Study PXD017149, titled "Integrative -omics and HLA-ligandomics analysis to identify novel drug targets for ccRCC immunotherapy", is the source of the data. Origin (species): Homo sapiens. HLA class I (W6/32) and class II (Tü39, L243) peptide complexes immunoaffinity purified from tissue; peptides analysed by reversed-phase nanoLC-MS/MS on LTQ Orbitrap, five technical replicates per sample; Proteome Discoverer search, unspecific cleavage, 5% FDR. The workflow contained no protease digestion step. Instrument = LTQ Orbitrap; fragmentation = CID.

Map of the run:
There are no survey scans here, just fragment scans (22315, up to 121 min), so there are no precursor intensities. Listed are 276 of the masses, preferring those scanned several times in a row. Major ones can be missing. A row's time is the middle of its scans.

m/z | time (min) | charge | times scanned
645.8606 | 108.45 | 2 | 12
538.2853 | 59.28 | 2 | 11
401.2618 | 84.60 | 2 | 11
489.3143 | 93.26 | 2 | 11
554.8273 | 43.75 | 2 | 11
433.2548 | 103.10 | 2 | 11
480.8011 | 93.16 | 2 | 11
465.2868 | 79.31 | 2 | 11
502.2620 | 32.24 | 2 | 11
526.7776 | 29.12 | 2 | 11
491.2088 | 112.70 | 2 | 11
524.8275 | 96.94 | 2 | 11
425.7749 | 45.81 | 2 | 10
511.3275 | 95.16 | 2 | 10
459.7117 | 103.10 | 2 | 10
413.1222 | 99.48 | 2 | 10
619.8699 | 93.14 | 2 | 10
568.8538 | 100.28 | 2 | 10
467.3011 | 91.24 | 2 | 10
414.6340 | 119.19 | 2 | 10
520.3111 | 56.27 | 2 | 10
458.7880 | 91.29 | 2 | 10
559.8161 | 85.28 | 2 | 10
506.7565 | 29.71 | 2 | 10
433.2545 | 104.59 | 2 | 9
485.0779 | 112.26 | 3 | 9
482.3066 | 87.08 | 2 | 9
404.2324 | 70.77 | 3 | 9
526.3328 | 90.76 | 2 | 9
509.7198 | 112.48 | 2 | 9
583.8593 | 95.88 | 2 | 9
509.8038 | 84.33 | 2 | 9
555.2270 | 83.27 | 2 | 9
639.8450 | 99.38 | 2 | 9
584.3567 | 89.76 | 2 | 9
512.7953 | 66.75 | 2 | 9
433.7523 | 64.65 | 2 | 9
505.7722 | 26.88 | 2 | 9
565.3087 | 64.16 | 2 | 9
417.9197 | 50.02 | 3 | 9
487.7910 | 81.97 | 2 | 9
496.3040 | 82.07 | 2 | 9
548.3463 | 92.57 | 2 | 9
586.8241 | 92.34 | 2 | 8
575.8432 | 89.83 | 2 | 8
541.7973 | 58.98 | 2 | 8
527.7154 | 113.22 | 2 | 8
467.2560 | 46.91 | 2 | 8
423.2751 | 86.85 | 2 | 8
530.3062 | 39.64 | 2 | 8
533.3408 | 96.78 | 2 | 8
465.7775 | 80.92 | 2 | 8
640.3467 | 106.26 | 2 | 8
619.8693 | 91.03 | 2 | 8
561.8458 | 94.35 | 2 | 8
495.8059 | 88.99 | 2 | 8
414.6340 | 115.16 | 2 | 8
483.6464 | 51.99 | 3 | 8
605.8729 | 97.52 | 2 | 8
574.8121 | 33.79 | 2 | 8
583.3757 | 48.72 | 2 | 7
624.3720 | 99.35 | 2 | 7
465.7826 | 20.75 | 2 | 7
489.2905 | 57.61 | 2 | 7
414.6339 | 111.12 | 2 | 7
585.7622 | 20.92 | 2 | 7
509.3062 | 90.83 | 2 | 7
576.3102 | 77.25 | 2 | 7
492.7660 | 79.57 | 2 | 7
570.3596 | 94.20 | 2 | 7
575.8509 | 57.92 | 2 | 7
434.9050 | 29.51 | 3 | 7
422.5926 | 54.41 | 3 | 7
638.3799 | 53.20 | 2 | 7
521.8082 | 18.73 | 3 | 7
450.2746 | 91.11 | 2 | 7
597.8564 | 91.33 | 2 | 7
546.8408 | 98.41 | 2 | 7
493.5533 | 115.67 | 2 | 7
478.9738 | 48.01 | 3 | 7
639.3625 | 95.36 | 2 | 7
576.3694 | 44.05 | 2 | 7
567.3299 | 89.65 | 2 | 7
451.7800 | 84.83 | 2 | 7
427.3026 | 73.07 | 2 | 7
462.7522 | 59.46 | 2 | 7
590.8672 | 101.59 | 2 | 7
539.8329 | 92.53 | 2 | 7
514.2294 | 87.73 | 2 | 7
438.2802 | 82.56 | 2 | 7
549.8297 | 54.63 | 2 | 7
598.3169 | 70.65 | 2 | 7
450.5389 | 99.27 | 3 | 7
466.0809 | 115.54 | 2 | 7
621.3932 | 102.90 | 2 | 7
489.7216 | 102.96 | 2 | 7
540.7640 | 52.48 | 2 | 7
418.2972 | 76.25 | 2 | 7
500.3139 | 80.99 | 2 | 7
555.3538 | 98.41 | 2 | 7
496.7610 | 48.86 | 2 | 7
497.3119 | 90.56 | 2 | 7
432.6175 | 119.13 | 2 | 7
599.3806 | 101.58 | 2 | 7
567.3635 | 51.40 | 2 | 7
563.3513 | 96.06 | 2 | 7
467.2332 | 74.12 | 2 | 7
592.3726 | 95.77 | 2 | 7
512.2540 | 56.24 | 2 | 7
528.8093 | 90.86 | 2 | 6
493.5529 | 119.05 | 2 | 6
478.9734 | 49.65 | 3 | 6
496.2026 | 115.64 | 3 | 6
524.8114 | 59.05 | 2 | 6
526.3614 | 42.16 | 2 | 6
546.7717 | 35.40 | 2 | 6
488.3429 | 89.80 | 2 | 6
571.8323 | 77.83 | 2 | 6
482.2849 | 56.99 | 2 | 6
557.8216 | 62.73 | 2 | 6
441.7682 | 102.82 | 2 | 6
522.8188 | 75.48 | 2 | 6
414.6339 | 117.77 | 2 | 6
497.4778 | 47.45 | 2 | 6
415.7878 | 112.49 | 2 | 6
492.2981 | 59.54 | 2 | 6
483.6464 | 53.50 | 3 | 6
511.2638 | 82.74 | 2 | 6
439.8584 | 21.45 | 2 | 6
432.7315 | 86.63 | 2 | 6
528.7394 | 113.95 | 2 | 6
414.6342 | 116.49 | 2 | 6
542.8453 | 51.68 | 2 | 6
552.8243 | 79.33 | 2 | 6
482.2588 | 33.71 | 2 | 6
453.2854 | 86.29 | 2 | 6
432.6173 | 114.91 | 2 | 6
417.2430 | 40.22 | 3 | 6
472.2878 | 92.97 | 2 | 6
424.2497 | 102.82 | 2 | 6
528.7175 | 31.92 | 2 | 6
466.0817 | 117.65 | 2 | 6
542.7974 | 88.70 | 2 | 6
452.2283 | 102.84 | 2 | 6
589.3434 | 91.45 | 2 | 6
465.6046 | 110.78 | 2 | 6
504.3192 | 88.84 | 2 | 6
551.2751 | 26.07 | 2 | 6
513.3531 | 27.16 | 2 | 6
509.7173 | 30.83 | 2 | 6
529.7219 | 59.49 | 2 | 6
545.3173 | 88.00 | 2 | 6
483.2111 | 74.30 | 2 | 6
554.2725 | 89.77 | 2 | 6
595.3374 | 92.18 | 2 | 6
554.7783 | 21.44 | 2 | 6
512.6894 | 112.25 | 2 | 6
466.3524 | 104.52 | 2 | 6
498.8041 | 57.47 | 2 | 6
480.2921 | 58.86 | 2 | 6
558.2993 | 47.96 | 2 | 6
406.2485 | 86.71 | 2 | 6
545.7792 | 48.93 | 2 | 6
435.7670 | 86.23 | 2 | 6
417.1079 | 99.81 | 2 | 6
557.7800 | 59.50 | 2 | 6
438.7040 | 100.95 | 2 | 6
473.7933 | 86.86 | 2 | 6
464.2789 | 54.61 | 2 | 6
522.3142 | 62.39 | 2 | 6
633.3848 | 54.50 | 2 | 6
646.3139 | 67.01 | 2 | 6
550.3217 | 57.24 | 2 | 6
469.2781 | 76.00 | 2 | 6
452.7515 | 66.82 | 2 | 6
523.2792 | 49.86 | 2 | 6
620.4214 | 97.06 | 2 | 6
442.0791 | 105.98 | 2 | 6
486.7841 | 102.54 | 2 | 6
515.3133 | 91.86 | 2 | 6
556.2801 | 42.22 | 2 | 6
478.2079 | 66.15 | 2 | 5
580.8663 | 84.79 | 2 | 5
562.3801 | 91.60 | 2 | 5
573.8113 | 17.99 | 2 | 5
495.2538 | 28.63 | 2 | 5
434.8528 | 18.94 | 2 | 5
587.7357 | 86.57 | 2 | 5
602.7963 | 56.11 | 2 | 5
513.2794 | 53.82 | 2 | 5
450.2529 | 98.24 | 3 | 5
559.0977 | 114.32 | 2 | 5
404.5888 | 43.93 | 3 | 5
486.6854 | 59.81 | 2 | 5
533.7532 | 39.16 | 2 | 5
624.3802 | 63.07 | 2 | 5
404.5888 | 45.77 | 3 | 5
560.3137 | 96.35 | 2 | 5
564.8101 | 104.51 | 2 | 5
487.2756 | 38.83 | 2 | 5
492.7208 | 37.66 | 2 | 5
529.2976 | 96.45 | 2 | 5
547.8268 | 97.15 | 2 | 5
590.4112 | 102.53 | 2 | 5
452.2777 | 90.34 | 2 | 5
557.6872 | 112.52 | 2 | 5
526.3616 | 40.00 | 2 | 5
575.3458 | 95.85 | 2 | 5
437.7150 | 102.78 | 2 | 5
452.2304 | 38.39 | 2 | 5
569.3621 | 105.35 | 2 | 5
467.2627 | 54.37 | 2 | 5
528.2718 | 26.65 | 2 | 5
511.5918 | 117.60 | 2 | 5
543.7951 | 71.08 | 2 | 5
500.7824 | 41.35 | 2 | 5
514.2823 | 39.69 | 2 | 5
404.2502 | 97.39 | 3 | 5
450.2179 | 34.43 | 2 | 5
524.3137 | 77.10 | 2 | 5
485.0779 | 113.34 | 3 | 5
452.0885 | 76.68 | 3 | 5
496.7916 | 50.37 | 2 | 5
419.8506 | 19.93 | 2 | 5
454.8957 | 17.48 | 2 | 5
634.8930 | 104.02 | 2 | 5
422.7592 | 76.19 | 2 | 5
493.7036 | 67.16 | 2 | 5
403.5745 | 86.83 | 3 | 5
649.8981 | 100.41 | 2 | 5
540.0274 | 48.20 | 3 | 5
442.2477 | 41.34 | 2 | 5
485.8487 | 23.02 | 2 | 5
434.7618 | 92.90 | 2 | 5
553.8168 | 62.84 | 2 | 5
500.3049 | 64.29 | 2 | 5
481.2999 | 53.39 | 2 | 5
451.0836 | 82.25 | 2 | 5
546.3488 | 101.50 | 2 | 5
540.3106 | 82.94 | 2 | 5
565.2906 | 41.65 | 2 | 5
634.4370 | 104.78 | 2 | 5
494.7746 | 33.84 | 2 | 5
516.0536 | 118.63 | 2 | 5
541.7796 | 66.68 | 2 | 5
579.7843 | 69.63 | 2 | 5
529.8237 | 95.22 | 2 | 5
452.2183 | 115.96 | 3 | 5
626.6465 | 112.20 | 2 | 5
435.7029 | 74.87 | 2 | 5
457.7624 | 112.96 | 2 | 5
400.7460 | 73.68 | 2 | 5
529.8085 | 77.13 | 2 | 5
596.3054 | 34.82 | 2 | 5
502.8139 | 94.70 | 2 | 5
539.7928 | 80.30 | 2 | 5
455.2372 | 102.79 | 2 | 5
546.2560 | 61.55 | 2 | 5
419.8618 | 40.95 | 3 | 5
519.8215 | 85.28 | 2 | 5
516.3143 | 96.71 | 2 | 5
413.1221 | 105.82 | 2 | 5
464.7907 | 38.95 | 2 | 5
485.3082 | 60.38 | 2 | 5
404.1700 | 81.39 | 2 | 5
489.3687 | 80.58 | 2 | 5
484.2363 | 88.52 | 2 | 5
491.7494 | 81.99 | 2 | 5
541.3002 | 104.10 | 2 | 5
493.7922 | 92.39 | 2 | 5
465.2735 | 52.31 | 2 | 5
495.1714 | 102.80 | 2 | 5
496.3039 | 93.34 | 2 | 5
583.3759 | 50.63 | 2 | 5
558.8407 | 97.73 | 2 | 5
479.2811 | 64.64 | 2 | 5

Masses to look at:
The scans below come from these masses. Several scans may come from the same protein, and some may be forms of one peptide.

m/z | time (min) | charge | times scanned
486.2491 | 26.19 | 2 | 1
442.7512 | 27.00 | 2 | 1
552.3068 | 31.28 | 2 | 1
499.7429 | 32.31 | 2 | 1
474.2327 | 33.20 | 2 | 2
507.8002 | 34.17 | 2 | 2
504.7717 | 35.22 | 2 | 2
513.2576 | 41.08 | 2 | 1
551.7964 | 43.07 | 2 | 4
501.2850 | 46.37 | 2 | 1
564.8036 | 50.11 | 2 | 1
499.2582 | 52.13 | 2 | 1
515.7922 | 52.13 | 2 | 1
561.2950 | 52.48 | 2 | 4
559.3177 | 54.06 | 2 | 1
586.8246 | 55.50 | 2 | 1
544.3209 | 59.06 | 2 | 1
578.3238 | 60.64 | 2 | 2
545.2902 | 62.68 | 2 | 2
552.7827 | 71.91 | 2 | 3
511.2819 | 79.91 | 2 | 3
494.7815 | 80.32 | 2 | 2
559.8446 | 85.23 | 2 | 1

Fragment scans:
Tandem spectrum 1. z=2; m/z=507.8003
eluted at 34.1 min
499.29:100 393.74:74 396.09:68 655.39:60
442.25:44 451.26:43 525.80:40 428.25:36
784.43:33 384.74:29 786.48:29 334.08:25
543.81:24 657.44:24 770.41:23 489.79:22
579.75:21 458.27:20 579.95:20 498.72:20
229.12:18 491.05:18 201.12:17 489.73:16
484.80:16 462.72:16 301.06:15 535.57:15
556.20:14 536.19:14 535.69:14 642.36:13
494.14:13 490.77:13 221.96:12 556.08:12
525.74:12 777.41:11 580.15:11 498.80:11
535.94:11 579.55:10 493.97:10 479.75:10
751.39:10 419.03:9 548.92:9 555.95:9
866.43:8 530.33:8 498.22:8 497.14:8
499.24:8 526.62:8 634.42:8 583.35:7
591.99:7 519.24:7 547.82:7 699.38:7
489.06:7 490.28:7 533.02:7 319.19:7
Annotated peaks: [(499.29, "prec-NH3(2+)"), (393.74, "y7(2+)"), (442.25, "b8(2+)"), (384.74, "y7-H2O(2+)"), (786.48, "y7"), (657.44, "y6"), (770.41, "b7"), (458.27, "y8(2+)"), (229.12, "b2"), (201.12, "a2"), (642.36, "b5"), (498.80, "prec-H2O(2+)"), (699.38, "b6")]
Suggested sequence: VEERKGALL - fairly high, 85%; alternatively LDEKRQII - very low, 10%
The evidence is split between these peptides.
From: CLIP-associating protein 1 (CLASP1, Q7Z460)

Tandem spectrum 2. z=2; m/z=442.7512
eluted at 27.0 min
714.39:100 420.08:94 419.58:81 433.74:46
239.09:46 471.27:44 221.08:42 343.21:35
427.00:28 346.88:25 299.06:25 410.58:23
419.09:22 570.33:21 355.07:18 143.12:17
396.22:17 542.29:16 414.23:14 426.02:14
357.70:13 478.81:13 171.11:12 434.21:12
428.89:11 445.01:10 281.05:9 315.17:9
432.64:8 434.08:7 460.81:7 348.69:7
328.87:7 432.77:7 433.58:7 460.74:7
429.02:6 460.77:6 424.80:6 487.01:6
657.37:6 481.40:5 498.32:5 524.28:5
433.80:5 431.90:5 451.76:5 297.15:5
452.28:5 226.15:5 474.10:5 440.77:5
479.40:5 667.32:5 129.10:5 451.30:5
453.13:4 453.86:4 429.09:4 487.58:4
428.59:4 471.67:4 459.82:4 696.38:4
Annotated peaks: [(714.39, "y8"), (433.74, "prec-H2O(2+)"), (471.27, "b5"), (570.33, "y6"), (143.12, "a2"), (414.23, "y5"), (357.70, "y8(2+)"), (171.11, "b2"), (315.17, "b4"), (348.69, "b8(2+)"), (657.37, "y7"), (297.15, "b4-H2O"), (696.38, "b8")]
Suggested sequence: LGGSRGAPGL - high, 98%
From: DDB1- and CUL4-associated factor 4 (DCAF4, Q8WV16)

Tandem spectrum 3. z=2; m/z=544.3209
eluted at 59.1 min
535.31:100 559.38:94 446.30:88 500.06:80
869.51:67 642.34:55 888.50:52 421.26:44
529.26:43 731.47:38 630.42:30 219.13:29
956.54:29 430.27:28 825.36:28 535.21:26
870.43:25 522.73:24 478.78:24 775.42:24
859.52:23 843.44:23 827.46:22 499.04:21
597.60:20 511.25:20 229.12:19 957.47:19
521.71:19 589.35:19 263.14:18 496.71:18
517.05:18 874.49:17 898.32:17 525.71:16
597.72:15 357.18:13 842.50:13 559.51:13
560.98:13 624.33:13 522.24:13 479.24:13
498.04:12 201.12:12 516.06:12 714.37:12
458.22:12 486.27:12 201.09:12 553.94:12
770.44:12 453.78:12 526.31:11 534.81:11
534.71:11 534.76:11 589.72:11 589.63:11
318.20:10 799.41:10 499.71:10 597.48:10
Annotated peaks: [(535.31, "prec-H2O(2+)"), (559.38, "y5"), (446.30, "y4"), (869.51, "b8"), (642.34, "b6"), (421.26, "y8-H2O(2+)"), (529.26, "b5"), (731.47, "y7"), (630.42, "y6"), (219.13, "y2"), (956.54, "b9"), (430.27, "y8(2+)"), (478.78, "b9(2+)"), (859.52, "y8"), (511.25, "b5-H2O"), (229.12, "b2"), (357.18, "b3"), (842.50, "y8-NH3"), (624.33, "b6-H2O"), (201.12, "a2"), (458.22, "b4"), (486.27, "y9-NH3(2+)"), (770.44, "b7"), (318.20, "y3")]
Suggested sequence: VEQTAIKVSL - high, 99%
From: Zinc finger MIZ domain-containing protein 1 (ZMIZ1, Q9ULJ6) (or a close relative)

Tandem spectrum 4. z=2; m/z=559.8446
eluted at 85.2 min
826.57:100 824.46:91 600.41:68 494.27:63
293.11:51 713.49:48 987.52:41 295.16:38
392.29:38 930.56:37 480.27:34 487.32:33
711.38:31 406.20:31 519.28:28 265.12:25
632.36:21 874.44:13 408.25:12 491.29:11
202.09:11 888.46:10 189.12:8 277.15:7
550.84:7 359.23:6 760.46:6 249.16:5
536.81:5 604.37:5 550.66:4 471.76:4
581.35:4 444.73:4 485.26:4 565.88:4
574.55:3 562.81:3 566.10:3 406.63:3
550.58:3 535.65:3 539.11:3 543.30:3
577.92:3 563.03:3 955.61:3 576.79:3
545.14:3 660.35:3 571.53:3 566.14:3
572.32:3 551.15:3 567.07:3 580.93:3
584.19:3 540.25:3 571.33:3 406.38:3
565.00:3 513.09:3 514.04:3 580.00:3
Annotated peaks: [(826.57, "y8"), (600.41, "y6"), (293.11, "b2"), (713.49, "y7"), (930.56, "b8"), (487.32, "y5"), (406.20, "b3"), (519.28, "b4"), (265.12, "a2"), (632.36, "b5"), (491.29, "a4"), (189.12, "y2"), (550.84, "prec-H2O(2+)"), (359.23, "y4"), (760.46, "b6"), (604.37, "a5"), (955.61, "y9")]
Suggested sequence: YELLIKGLGL - high, 99%
From: Alpha-methylacyl-CoA racemase (AMACR, Q9UHK6)
Apparently also in the isolation window: FVHDLVLYL, 2+, precursor 559.82. Ions: y2 295.16, y3 408.25, b6 711.38, b7 824.46, b8 987.52

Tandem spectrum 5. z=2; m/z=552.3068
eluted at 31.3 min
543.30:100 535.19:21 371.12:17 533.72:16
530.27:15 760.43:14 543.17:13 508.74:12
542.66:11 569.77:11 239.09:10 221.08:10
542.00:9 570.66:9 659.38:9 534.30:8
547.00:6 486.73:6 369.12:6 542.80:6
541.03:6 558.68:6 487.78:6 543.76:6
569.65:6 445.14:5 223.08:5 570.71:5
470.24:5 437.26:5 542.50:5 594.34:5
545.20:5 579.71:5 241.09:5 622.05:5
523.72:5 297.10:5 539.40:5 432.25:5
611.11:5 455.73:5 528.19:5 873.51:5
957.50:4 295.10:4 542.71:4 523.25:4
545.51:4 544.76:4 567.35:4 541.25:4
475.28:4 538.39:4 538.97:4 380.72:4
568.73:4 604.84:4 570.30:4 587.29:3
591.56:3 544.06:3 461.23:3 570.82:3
Annotated peaks: [(543.30, "prec-H2O(2+)"), (760.43, "y6"), (659.38, "y5"), (487.78, "y8(2+)"), (437.26, "y7(2+)"), (432.25, "y3"), (873.51, "y7"), (957.50, "b8"), (380.72, "y6(2+)")]
Suggested sequence: ETITNIREK - fairly high, 95%
From: Anaphase-promoting complex subunit 1 (ANAPC1, Q9H1A4)

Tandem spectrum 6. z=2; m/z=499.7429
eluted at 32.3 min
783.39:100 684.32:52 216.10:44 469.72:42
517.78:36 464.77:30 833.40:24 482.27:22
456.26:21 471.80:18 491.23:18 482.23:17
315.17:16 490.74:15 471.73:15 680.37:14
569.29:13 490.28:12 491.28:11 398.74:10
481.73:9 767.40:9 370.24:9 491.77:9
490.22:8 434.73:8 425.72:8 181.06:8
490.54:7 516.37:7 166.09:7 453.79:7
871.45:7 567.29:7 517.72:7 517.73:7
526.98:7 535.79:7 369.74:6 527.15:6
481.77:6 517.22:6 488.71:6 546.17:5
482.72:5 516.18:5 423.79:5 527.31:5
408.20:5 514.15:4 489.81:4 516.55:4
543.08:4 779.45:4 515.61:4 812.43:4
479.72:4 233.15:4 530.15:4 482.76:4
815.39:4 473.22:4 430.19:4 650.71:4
Annotated peaks: [(783.39, "y7"), (684.32, "y6"), (216.10, "b2"), (833.40, "b8"), (491.23, "prec-NH3(2+)"), (315.17, "b3"), (490.74, "prec-H2O(2+)"), (569.29, "y5"), (166.09, "y1"), (517.22, "b5"), (408.20, "b8-H2O(2+)"), (815.39, "b8-H2O"), (430.19, "b4")]
Suggested sequence: SQVDSKSTF - high, 99%
From: Unconventional myosin-IXb (MYO9B, Q13459)

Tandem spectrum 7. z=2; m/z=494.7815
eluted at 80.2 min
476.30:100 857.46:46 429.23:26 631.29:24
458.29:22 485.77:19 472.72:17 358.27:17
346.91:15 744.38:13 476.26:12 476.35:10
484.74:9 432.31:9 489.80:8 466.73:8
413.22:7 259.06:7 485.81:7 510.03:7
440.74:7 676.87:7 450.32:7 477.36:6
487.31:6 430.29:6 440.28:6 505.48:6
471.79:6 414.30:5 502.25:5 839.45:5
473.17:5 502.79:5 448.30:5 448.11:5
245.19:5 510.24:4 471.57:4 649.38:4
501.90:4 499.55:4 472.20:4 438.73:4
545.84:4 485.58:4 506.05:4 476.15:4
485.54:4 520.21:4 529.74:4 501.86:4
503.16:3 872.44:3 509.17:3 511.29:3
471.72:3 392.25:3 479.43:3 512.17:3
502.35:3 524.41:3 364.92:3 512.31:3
Annotated peaks: [(857.46, "b8"), (631.29, "b6"), (485.77, "prec-H2O(2+)"), (358.27, "y3"), (744.38, "b7"), (487.31, "y4"), (502.25, "b5"), (839.45, "b8-H2O"), (245.19, "y2")]
Suggested sequence: VETATELLL - fairly high, 85%; alternatively ELTASELLL - very low, 15%
The evidence is split between these peptides.
From: Ubiquitin-conjugating enzyme E2 K (UBE2K, P61086)

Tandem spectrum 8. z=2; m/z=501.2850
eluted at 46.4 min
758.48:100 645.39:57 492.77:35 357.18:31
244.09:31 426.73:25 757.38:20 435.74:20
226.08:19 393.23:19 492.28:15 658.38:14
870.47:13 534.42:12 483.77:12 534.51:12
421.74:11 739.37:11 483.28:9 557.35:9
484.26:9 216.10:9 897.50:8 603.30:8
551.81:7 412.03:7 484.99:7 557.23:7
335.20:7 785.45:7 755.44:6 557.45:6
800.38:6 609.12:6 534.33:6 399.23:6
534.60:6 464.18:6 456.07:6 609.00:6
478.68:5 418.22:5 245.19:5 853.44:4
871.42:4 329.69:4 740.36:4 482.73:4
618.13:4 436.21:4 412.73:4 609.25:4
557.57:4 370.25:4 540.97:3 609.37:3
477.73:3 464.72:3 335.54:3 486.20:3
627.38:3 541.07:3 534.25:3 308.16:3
Annotated peaks: [(758.48, "y7"), (645.39, "y6"), (492.77, "prec-NH3(2+)"), (357.18, "b3"), (244.09, "b2"), (426.73, "b8-H2O(2+)"), (757.38, "b7"), (435.74, "b8(2+)"), (226.08, "b2-H2O"), (492.28, "prec-H2O(2+)"), (870.47, "b8"), (739.37, "b7-H2O"), (216.10, "a2"), (245.19, "y2"), (853.44, "b8-NH3"), (627.38, "y6-H2O")]
Suggested sequence: NEIKNGTIL - high, 98%
From: Engulfment and cell motility protein 1 (ELMO1, Q92556)

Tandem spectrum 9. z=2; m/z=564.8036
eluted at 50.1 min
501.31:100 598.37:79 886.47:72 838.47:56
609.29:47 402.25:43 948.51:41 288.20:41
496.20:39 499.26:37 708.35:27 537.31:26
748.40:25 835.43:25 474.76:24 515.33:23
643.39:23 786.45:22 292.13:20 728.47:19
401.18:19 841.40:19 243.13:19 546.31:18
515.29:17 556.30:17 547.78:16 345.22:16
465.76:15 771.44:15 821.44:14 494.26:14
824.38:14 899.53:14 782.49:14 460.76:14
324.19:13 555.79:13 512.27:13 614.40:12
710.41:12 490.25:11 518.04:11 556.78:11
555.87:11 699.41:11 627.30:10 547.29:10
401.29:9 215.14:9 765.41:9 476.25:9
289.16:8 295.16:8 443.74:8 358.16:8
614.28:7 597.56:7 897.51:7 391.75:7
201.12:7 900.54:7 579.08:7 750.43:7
Annotated peaks: [(886.47, "y7"), (288.20, "y2"), (499.26, "b8(2+)"), (515.33, "y4"), (643.39, "y5"), (841.40, "b7"), (243.13, "b2"), (771.44, "y6"), (824.38, "b7-NH3"), (555.79, "prec-H2O(2+)"), (490.25, "b8-H2O(2+)"), (401.29, "y3"), (215.14, "a2"), (443.74, "y7(2+)"), (358.16, "b3"), (614.28, "b5")]
Suggested sequence: LEDQQNIRL - high, 99%
From: F-box only protein 32 (FBXO32, Q969P5)
Apparently also in the isolation window: EVISTPGVVAR, 2+, precursor 564.32. Ions: y3 345.22, y5 501.31, y6 598.37, y7 699.41, y8 786.45, y9 899.53

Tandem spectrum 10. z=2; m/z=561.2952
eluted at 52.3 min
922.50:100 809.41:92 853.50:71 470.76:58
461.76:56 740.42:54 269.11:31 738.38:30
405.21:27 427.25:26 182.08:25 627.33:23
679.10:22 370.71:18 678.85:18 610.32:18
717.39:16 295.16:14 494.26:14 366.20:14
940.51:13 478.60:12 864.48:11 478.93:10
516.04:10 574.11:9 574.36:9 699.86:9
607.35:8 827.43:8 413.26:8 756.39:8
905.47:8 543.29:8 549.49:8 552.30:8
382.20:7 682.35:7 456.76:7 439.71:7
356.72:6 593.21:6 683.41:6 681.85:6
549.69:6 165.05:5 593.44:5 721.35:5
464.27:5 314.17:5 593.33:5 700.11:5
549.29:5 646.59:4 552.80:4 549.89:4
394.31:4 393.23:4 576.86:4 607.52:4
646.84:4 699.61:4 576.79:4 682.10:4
Annotated peaks: [(922.50, "b8-H2O"), (809.41, "b7-H2O"), (470.76, "b8(2+)"), (738.38, "b6-H2O"), (405.21, "b7-H2O(2+)"), (182.08, "y1"), (610.32, "b5-H2O"), (295.16, "y2"), (494.26, "y4"), (366.20, "y3"), (940.51, "b8"), (864.48, "y7"), (607.35, "y5"), (827.43, "b7"), (756.39, "b6")]
Suggested sequence: EQKELQALY - high, 99%
From: Eukaryotic translation initiation factor 4 gamma 1 (EIF4G1, Q04637)
Apparently also in the isolation window: RVHAYIISY, 2+, precursor 561.31. Ions: y2 269.11, y3 382.20, b3 393.23, b4 464.27, b5 627.33, b6 740.42, b7 853.50

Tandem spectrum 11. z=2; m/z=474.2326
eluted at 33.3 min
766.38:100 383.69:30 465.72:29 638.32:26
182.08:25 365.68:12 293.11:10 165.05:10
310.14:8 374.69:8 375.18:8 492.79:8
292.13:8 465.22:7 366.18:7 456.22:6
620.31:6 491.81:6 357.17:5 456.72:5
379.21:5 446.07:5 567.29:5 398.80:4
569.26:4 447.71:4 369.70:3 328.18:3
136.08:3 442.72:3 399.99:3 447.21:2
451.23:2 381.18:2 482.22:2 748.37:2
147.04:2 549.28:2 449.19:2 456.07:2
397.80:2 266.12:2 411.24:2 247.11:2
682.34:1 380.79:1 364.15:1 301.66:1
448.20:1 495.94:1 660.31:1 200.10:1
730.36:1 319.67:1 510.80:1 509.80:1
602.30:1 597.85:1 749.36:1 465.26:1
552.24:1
Annotated peaks: [(766.38, "b8"), (383.69, "b8(2+)"), (465.72, "prec-NH3(2+)"), (638.32, "b7"), (182.08, "y1"), (293.11, "y2-NH3"), (310.14, "y2"), (374.69, "b8-H2O(2+)"), (375.18, "b8-NH3(2+)"), (292.13, "y2-H2O"), (465.22, "prec-H2O(2+)"), (620.31, "b7-H2O"), (379.21, "b4"), (567.29, "b6"), (569.26, "y5"), (136.08, "imm Y"), (381.18, "y3"), (482.22, "y4"), (748.37, "b8-H2O"), (549.28, "b6-H2O"), (266.12, "b3"), (682.34, "y6"), (364.15, "y3-NH3"), (200.10, "int(AQ)"), (319.67, "b7(2+)"), (749.36, "b8-NH3")]
Suggested sequence: AGHLSTAQY - high, 99%
From: Eukaryotic translation initiation factor 4 gamma 1 (EIF4G1, Q04637)

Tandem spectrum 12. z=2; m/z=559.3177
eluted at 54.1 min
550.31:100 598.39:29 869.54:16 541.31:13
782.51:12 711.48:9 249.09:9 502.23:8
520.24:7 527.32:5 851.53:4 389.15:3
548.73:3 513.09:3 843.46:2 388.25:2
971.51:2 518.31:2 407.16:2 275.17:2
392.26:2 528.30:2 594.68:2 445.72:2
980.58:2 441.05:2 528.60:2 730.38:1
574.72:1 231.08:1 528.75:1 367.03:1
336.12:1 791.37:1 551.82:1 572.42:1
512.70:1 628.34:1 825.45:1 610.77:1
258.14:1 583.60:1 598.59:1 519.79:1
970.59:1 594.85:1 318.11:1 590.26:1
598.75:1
Annotated peaks: [(550.31, "prec-H2O(2+)"), (598.39, "y5"), (869.54, "y8"), (782.51, "y7"), (711.48, "y6"), (249.09, "b2"), (502.23, "b5-H2O"), (520.24, "b5"), (527.32, "prec-CH4SO(2+)"), (851.53, "y8-H2O"), (389.15, "b4-H2O"), (843.46, "b8"), (388.25, "y3"), (971.51, "b9"), (407.16, "b4"), (275.17, "y2"), (730.38, "b7"), (231.08, "b2-H2O"), (336.12, "b3"), (825.45, "b8-H2O"), (258.14, "y2-NH3"), (970.59, "y9"), (318.11, "b3-H2O")]
Suggested sequence: M[Oxidation]TSALPIIQK - high, 99%
From: Perilipin-2 (PLIN2, Q99541)

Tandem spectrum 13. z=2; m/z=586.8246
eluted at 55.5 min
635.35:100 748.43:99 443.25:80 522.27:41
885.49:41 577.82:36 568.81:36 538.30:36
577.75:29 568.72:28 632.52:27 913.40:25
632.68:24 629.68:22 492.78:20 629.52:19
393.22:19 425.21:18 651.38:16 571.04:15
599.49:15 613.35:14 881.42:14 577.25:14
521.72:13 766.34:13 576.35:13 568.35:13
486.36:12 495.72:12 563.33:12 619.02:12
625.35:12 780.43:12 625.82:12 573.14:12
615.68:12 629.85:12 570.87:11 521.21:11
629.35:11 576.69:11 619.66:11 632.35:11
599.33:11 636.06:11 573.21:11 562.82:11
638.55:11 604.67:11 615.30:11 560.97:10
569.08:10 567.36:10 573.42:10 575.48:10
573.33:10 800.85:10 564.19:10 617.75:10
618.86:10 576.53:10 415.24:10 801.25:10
Annotated peaks: [(635.35, "y5"), (748.43, "y6"), (443.25, "y7(2+)"), (522.27, "y4"), (885.49, "y7"), (577.82, "prec-H2O(2+)"), (538.30, "b5"), (492.78, "y8(2+)"), (393.22, "y3"), (425.21, "b4"), (651.38, "b6"), (780.43, "b7")]
Suggested sequence: STVHLIEFAR - high, 98%
From: Perilipin-2 (PLIN2, Q99541)

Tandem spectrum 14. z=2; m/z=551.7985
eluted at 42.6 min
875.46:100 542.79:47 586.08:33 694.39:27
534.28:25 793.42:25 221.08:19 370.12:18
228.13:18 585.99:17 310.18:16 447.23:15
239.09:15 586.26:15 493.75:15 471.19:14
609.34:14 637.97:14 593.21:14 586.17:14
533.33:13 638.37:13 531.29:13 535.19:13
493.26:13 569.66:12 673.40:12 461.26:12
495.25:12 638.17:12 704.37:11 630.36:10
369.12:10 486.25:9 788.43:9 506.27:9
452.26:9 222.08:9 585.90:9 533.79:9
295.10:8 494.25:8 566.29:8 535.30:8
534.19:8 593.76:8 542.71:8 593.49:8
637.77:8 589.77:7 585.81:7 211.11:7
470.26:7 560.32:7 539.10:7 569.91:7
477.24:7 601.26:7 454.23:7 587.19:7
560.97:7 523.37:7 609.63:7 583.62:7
Annotated peaks: [(875.46, "y7"), (542.79, "prec-H2O(2+)"), (793.42, "b7"), (228.13, "b2"), (310.18, "y2"), (447.23, "y3"), (493.75, "y8-NH3(2+)"), (493.26, "y8-H2O(2+)"), (673.40, "y5"), (461.26, "b8(2+)"), (788.43, "y6"), (452.26, "b8-H2O(2+)"), (211.11, "b2-NH3"), (560.32, "y4")]
Suggested sequence: VQSDLLHKY - high, 99%
From: Sodium-coupled neutral amino acid symporter 1 (SLC38A1, Q9H2H9)

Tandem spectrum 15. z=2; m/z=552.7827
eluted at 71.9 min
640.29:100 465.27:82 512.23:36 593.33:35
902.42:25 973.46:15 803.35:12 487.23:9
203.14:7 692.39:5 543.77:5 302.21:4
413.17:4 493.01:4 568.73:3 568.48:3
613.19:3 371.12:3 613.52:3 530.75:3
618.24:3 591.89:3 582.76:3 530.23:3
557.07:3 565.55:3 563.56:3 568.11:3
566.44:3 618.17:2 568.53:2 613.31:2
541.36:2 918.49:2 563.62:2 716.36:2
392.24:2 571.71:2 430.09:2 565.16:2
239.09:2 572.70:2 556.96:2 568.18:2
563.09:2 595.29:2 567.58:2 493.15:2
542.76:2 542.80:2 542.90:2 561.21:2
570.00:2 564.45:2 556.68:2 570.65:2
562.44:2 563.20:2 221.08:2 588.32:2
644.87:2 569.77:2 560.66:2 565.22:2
Annotated peaks: [(640.29, "b6"), (465.27, "y4"), (512.23, "b5"), (593.33, "y5"), (902.42, "b8"), (973.46, "b9"), (803.35, "b7"), (203.14, "y2"), (692.39, "y6"), (543.77, "prec-H2O(2+)"), (302.21, "y3"), (413.17, "b4"), (918.49, "y8"), (716.36, "int(PEVQYV)")]
Suggested sequence: GEPEVQYVAL - high, 99%
From: AP-2 complex subunit beta (AP2B1, P63010)

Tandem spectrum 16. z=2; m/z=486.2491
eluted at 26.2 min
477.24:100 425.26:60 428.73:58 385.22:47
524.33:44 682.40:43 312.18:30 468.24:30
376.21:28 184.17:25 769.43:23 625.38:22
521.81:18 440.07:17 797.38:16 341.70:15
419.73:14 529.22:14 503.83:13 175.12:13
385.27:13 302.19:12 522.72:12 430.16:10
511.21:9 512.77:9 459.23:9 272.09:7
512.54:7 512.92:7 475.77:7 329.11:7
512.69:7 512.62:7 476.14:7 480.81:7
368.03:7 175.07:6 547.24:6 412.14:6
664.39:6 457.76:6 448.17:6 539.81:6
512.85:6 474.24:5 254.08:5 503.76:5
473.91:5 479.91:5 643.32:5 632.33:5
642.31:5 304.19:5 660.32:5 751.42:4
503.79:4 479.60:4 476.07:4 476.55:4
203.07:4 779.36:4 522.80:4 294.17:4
Annotated peaks: [(477.24, "prec-H2O(2+)"), (425.26, "y3"), (428.73, "y8(2+)"), (385.22, "y7(2+)"), (524.33, "y4"), (682.40, "y6"), (312.18, "y2"), (376.21, "y7-H2O(2+)"), (769.43, "y7"), (625.38, "y5"), (797.38, "b8"), (341.70, "y6(2+)"), (419.73, "y8-H2O(2+)"), (529.22, "b6-H2O"), (175.12, "y1"), (430.16, "b5-H2O"), (272.09, "b3-H2O"), (329.11, "b4-H2O"), (175.07, "a2"), (547.24, "b6"), (664.39, "y6-H2O"), (448.17, "b5"), (642.31, "b7-H2O"), (304.19, "y5-H2O(2+)"), (660.32, "b7"), (751.42, "y7-H2O"), (203.07, "b2"), (294.17, "y2-H2O")]
Suggested sequence: DSSGTVLHR - high, 99%
From: Angiomotin-like protein 2 (AMOTL2, Q9Y2J4)

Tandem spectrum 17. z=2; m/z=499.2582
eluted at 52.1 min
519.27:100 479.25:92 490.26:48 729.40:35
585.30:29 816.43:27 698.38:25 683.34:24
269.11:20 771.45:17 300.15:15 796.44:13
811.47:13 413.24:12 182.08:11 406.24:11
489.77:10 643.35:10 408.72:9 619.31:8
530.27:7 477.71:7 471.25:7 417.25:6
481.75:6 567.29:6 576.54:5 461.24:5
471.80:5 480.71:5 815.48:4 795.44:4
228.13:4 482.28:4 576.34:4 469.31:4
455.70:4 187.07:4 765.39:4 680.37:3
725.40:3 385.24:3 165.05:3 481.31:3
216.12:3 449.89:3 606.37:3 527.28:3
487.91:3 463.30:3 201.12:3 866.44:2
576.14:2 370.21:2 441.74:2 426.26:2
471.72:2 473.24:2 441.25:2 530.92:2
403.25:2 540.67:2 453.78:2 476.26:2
Annotated peaks: [(519.27, "b5"), (479.25, "y4"), (729.40, "b7"), (816.43, "b8"), (269.11, "y2"), (182.08, "y1"), (408.72, "b8(2+)"), (461.24, "y4-H2O"), (201.12, "int(LS)")]
Suggested sequence: HQGPVPLSY - medium, 70%
From: RING finger protein 44 (RNF44, Q7L0R7), if the peptide is right
Apparently also in the isolation window: GEIINTHTL, 2+, precursor 499.27. Ions: b2 187.07, b3 300.15, y3 370.21, b4 413.24, y4 471.25, b5 527.28, y5 585.30, y6 698.38, b7 765.39, y7 811.47, b8 866.44

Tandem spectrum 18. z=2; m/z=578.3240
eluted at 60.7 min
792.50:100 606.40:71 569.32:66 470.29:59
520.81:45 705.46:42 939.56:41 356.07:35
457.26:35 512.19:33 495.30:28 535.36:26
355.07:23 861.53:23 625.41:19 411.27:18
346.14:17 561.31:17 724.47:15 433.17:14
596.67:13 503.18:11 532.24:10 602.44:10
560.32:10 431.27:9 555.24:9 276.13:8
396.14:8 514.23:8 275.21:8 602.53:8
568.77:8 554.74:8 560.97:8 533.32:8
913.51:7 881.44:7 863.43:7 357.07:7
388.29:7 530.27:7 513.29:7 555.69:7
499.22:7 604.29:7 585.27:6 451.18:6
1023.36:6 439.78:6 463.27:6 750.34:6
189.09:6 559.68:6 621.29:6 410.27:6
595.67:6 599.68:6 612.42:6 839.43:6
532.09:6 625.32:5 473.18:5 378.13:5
Annotated peaks: [(792.50, "y7"), (606.40, "y5"), (569.32, "prec-H2O(2+)"), (470.29, "y8(2+)"), (520.81, "y9(2+)"), (705.46, "y6"), (939.56, "y8"), (535.36, "y4"), (346.14, "b3-H2O"), (433.17, "b4-H2O"), (532.24, "b5-H2O"), (431.27, "int(VAFI)"), (275.21, "y2"), (881.44, "b8"), (863.43, "b8-H2O"), (388.29, "y3"), (451.18, "b4"), (750.34, "b7-H2O"), (189.09, "a2"), (621.29, "b6")]
Suggested sequence: DTFSVAFIKK - high, 99%
From: Engulfment and cell motility protein 1 (ELMO1, Q92556)

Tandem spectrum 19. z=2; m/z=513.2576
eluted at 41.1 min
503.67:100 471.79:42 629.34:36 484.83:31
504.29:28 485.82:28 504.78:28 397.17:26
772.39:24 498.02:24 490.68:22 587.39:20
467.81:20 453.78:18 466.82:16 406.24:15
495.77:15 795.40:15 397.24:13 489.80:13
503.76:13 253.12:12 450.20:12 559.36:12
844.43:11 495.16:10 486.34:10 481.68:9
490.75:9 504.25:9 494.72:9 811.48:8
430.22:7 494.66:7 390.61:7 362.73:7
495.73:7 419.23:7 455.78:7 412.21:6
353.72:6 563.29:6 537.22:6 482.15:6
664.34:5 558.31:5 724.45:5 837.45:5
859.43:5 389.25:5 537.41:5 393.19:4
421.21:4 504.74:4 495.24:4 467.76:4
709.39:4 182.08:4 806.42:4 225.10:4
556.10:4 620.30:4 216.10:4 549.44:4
Annotated peaks: [(629.34, "b6"), (397.17, "y3"), (450.20, "y4-H2O"), (844.43, "b8"), (504.25, "prec-H2O(2+)"), (419.23, "y7(2+)"), (558.31, "b5"), (837.45, "y7"), (709.39, "y6"), (182.08, "y1")]
Suggested sequence: GMQKLASQY - high, 99%
From: F-BAR and double SH3 domains protein 2 (FCHSD2, O94868)

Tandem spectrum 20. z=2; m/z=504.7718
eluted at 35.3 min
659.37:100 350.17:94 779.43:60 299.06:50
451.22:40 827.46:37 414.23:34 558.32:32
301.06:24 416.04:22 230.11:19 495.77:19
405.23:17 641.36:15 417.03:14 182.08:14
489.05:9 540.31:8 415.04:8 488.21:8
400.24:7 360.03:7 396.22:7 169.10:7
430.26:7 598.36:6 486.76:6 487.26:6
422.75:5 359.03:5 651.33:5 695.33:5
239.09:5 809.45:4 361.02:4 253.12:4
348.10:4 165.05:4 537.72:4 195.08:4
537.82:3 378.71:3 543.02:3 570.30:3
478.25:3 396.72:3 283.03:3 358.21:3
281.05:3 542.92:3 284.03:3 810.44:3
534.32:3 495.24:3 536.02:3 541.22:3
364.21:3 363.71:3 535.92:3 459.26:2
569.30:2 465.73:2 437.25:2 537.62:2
Annotated peaks: [(659.37, "b6"), (350.17, "y3"), (779.43, "y7"), (451.22, "y4"), (827.46, "b8"), (414.23, "b8(2+)"), (558.32, "b5"), (230.11, "b2"), (495.77, "prec-H2O(2+)"), (405.23, "b8-H2O(2+)"), (641.36, "b6-H2O"), (182.08, "y1"), (540.31, "b5-H2O"), (169.10, "int(PA)"), (430.26, "int(KTVT)"), (651.33, "y6"), (809.45, "b8-H2O"), (253.12, "y2"), (378.71, "b7(2+)"), (358.21, "b3"), (810.44, "b8-NH3"), (459.26, "b4")]
Suggested sequence: TQKTVTPAY - high, 99%
From: Tight junction protein 1 (TJP1, Q07157)

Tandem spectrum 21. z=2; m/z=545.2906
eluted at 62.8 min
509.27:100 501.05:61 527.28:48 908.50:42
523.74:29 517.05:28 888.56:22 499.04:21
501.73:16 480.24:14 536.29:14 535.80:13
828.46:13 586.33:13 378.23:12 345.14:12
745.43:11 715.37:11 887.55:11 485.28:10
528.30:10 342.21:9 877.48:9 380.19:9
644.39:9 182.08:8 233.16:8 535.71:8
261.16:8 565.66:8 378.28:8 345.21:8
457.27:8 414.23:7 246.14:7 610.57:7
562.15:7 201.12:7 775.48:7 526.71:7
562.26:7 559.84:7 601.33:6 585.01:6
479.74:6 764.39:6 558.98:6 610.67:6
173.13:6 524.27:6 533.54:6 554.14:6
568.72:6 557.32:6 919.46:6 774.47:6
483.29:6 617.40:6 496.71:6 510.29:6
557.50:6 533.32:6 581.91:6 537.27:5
Annotated peaks: [(908.50, "b8"), (536.29, "prec-H2O(2+)"), (345.14, "y2"), (745.43, "b7"), (644.39, "b6"), (182.08, "y1"), (919.46, "y7")]
Suggested sequence: AVIRGFTYY - fairly high, 90%
From: Olfactomedin-like protein 2A (OLFML2A, Q68BL7)

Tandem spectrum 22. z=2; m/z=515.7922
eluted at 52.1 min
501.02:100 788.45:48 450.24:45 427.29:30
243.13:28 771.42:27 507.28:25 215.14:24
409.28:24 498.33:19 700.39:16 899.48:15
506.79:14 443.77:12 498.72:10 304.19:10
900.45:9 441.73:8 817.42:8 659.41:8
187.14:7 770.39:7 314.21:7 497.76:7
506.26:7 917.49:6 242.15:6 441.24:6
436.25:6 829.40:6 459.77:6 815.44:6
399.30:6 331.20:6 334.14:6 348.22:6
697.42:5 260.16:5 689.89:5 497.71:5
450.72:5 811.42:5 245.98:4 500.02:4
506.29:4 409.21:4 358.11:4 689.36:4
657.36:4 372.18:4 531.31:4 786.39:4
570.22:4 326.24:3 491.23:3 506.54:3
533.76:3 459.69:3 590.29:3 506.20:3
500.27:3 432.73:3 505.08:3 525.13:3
Annotated peaks: [(788.45, "y7"), (450.24, "b8(2+)"), (243.13, "b2"), (771.42, "b7"), (507.28, "prec-NH3(2+)"), (215.14, "a2"), (700.39, "b6"), (899.48, "b8"), (506.79, "prec-H2O(2+)"), (441.73, "b8-NH3(2+)"), (659.41, "y6"), (917.49, "y8"), (242.15, "y2-H2O"), (441.24, "b8-H2O(2+)"), (331.20, "y3"), (260.16, "y2"), (372.18, "b3"), (531.31, "y5"), (500.27, "b4")]
Suggested sequence: IEEKSLAQL - high, 99%
From: Piezo-type mechanosensitive ion channel component 1 (PIEZO1, Q92508)

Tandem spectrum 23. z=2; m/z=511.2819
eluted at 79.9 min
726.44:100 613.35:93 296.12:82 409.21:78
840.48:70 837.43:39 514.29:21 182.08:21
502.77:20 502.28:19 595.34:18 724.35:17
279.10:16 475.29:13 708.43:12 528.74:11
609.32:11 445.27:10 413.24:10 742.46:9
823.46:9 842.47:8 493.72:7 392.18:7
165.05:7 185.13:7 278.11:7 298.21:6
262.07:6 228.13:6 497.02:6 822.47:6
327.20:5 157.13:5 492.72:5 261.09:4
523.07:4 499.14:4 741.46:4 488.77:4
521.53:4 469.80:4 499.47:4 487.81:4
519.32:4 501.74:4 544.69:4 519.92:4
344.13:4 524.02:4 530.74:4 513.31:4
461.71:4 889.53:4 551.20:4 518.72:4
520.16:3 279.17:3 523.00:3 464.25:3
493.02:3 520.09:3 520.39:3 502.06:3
Annotated peaks: [(726.44, "b7"), (613.35, "b6"), (296.12, "y2"), (409.21, "y3"), (840.48, "b8"), (837.43, "y7"), (514.29, "b5"), (182.08, "y1"), (502.77, "prec-H2O(2+) iso1"), (502.28, "prec-H2O(2+)"), (595.34, "b6-H2O"), (724.35, "y6"), (279.10, "y2-NH3"), (708.43, "b7-H2O"), (609.32, "y5"), (413.24, "b4"), (823.46, "b8-NH3"), (392.18, "y3-NH3"), (185.13, "b2"), (278.11, "y2-H2O"), (298.21, "b3"), (228.13, "int(IN)"), (822.47, "b8-H2O"), (327.20, "int(VIN)"), (157.13, "a2")]
Suggested sequence: AIIDTVINY - high, 99%
From: SWI/SNF-related matrix-associated actin-dependent regulator of chromatin subfamily A member 2 (SMARCA2, P51531)

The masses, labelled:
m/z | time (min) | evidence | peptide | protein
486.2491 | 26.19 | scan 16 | DSSGTVLHR | AMOTL2
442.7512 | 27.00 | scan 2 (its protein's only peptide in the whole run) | LGGSRGAPGL | DCAF4 (rests on one peptide)
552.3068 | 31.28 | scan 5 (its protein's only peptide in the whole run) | ETITNIREK | ANAPC1 (rests on one peptide)
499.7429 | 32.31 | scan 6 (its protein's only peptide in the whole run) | SQVDSKSTF | MYO9B (rests on one peptide)
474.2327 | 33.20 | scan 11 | AGHLSTAQY | EIF4G1
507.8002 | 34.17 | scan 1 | VEERKGALL | CLASP1
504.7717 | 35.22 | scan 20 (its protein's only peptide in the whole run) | TQKTVTPAY | TJP1 (rests on one peptide)
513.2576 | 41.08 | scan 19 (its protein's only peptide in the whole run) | GMQKLASQY | FCHSD2 (rests on one peptide)
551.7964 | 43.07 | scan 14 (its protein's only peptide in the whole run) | VQSDLLHKY | SLC38A1 (rests on one peptide)
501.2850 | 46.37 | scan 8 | NEIKNGTIL | ELMO1
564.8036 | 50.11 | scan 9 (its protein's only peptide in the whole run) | LEDQQNIRL | FBXO32 (rests on one peptide)
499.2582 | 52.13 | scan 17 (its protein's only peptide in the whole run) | HQGPVPLSY (uncertain) | RNF44, if the peptide is right (rests on one peptide)
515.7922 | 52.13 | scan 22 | IEEKSLAQL | PIEZO1
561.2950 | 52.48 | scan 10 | EQKELQALY | EIF4G1
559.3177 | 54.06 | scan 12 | M[Oxidation]TSALPIIQK | PLIN2
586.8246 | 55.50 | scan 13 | STVHLIEFAR | PLIN2
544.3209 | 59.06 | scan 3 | VEQTAIKVSL | ZMIZ1 (or a close relative)
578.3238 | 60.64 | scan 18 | DTFSVAFIKK | ELMO1
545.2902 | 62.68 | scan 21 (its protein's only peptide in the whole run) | AVIRGFTYY | OLFML2A (rests on one peptide)
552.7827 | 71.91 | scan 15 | GEPEVQYVAL | AP2B1
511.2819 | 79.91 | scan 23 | AIIDTVINY | SMARCA2
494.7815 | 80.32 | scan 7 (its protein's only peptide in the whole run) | VETATELLL | UBE2K (rests on one peptide)
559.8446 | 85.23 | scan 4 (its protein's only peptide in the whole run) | YELLIKGLGL | AMACR (rests on one peptide)

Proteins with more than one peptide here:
- Scans 8 and 18: 2 peptides of Engulfment and cell motility protein 1 (ELMO1, Q92556). These scans cover residues 67-75 and 174-183 of its 727 residues.
- Scans 10 and 11: 2 peptides of Eukaryotic translation initiation factor 4 gamma 1 (EIF4G1, Q04637). These scans cover residues 1307-1315 and 1518-1526 of its 1599 residues.
- Scans 12 and 13: 2 peptides of Perilipin-2 (PLIN2, Q99541). These scans cover residues 62-71 and 255-264 of its 437 residues.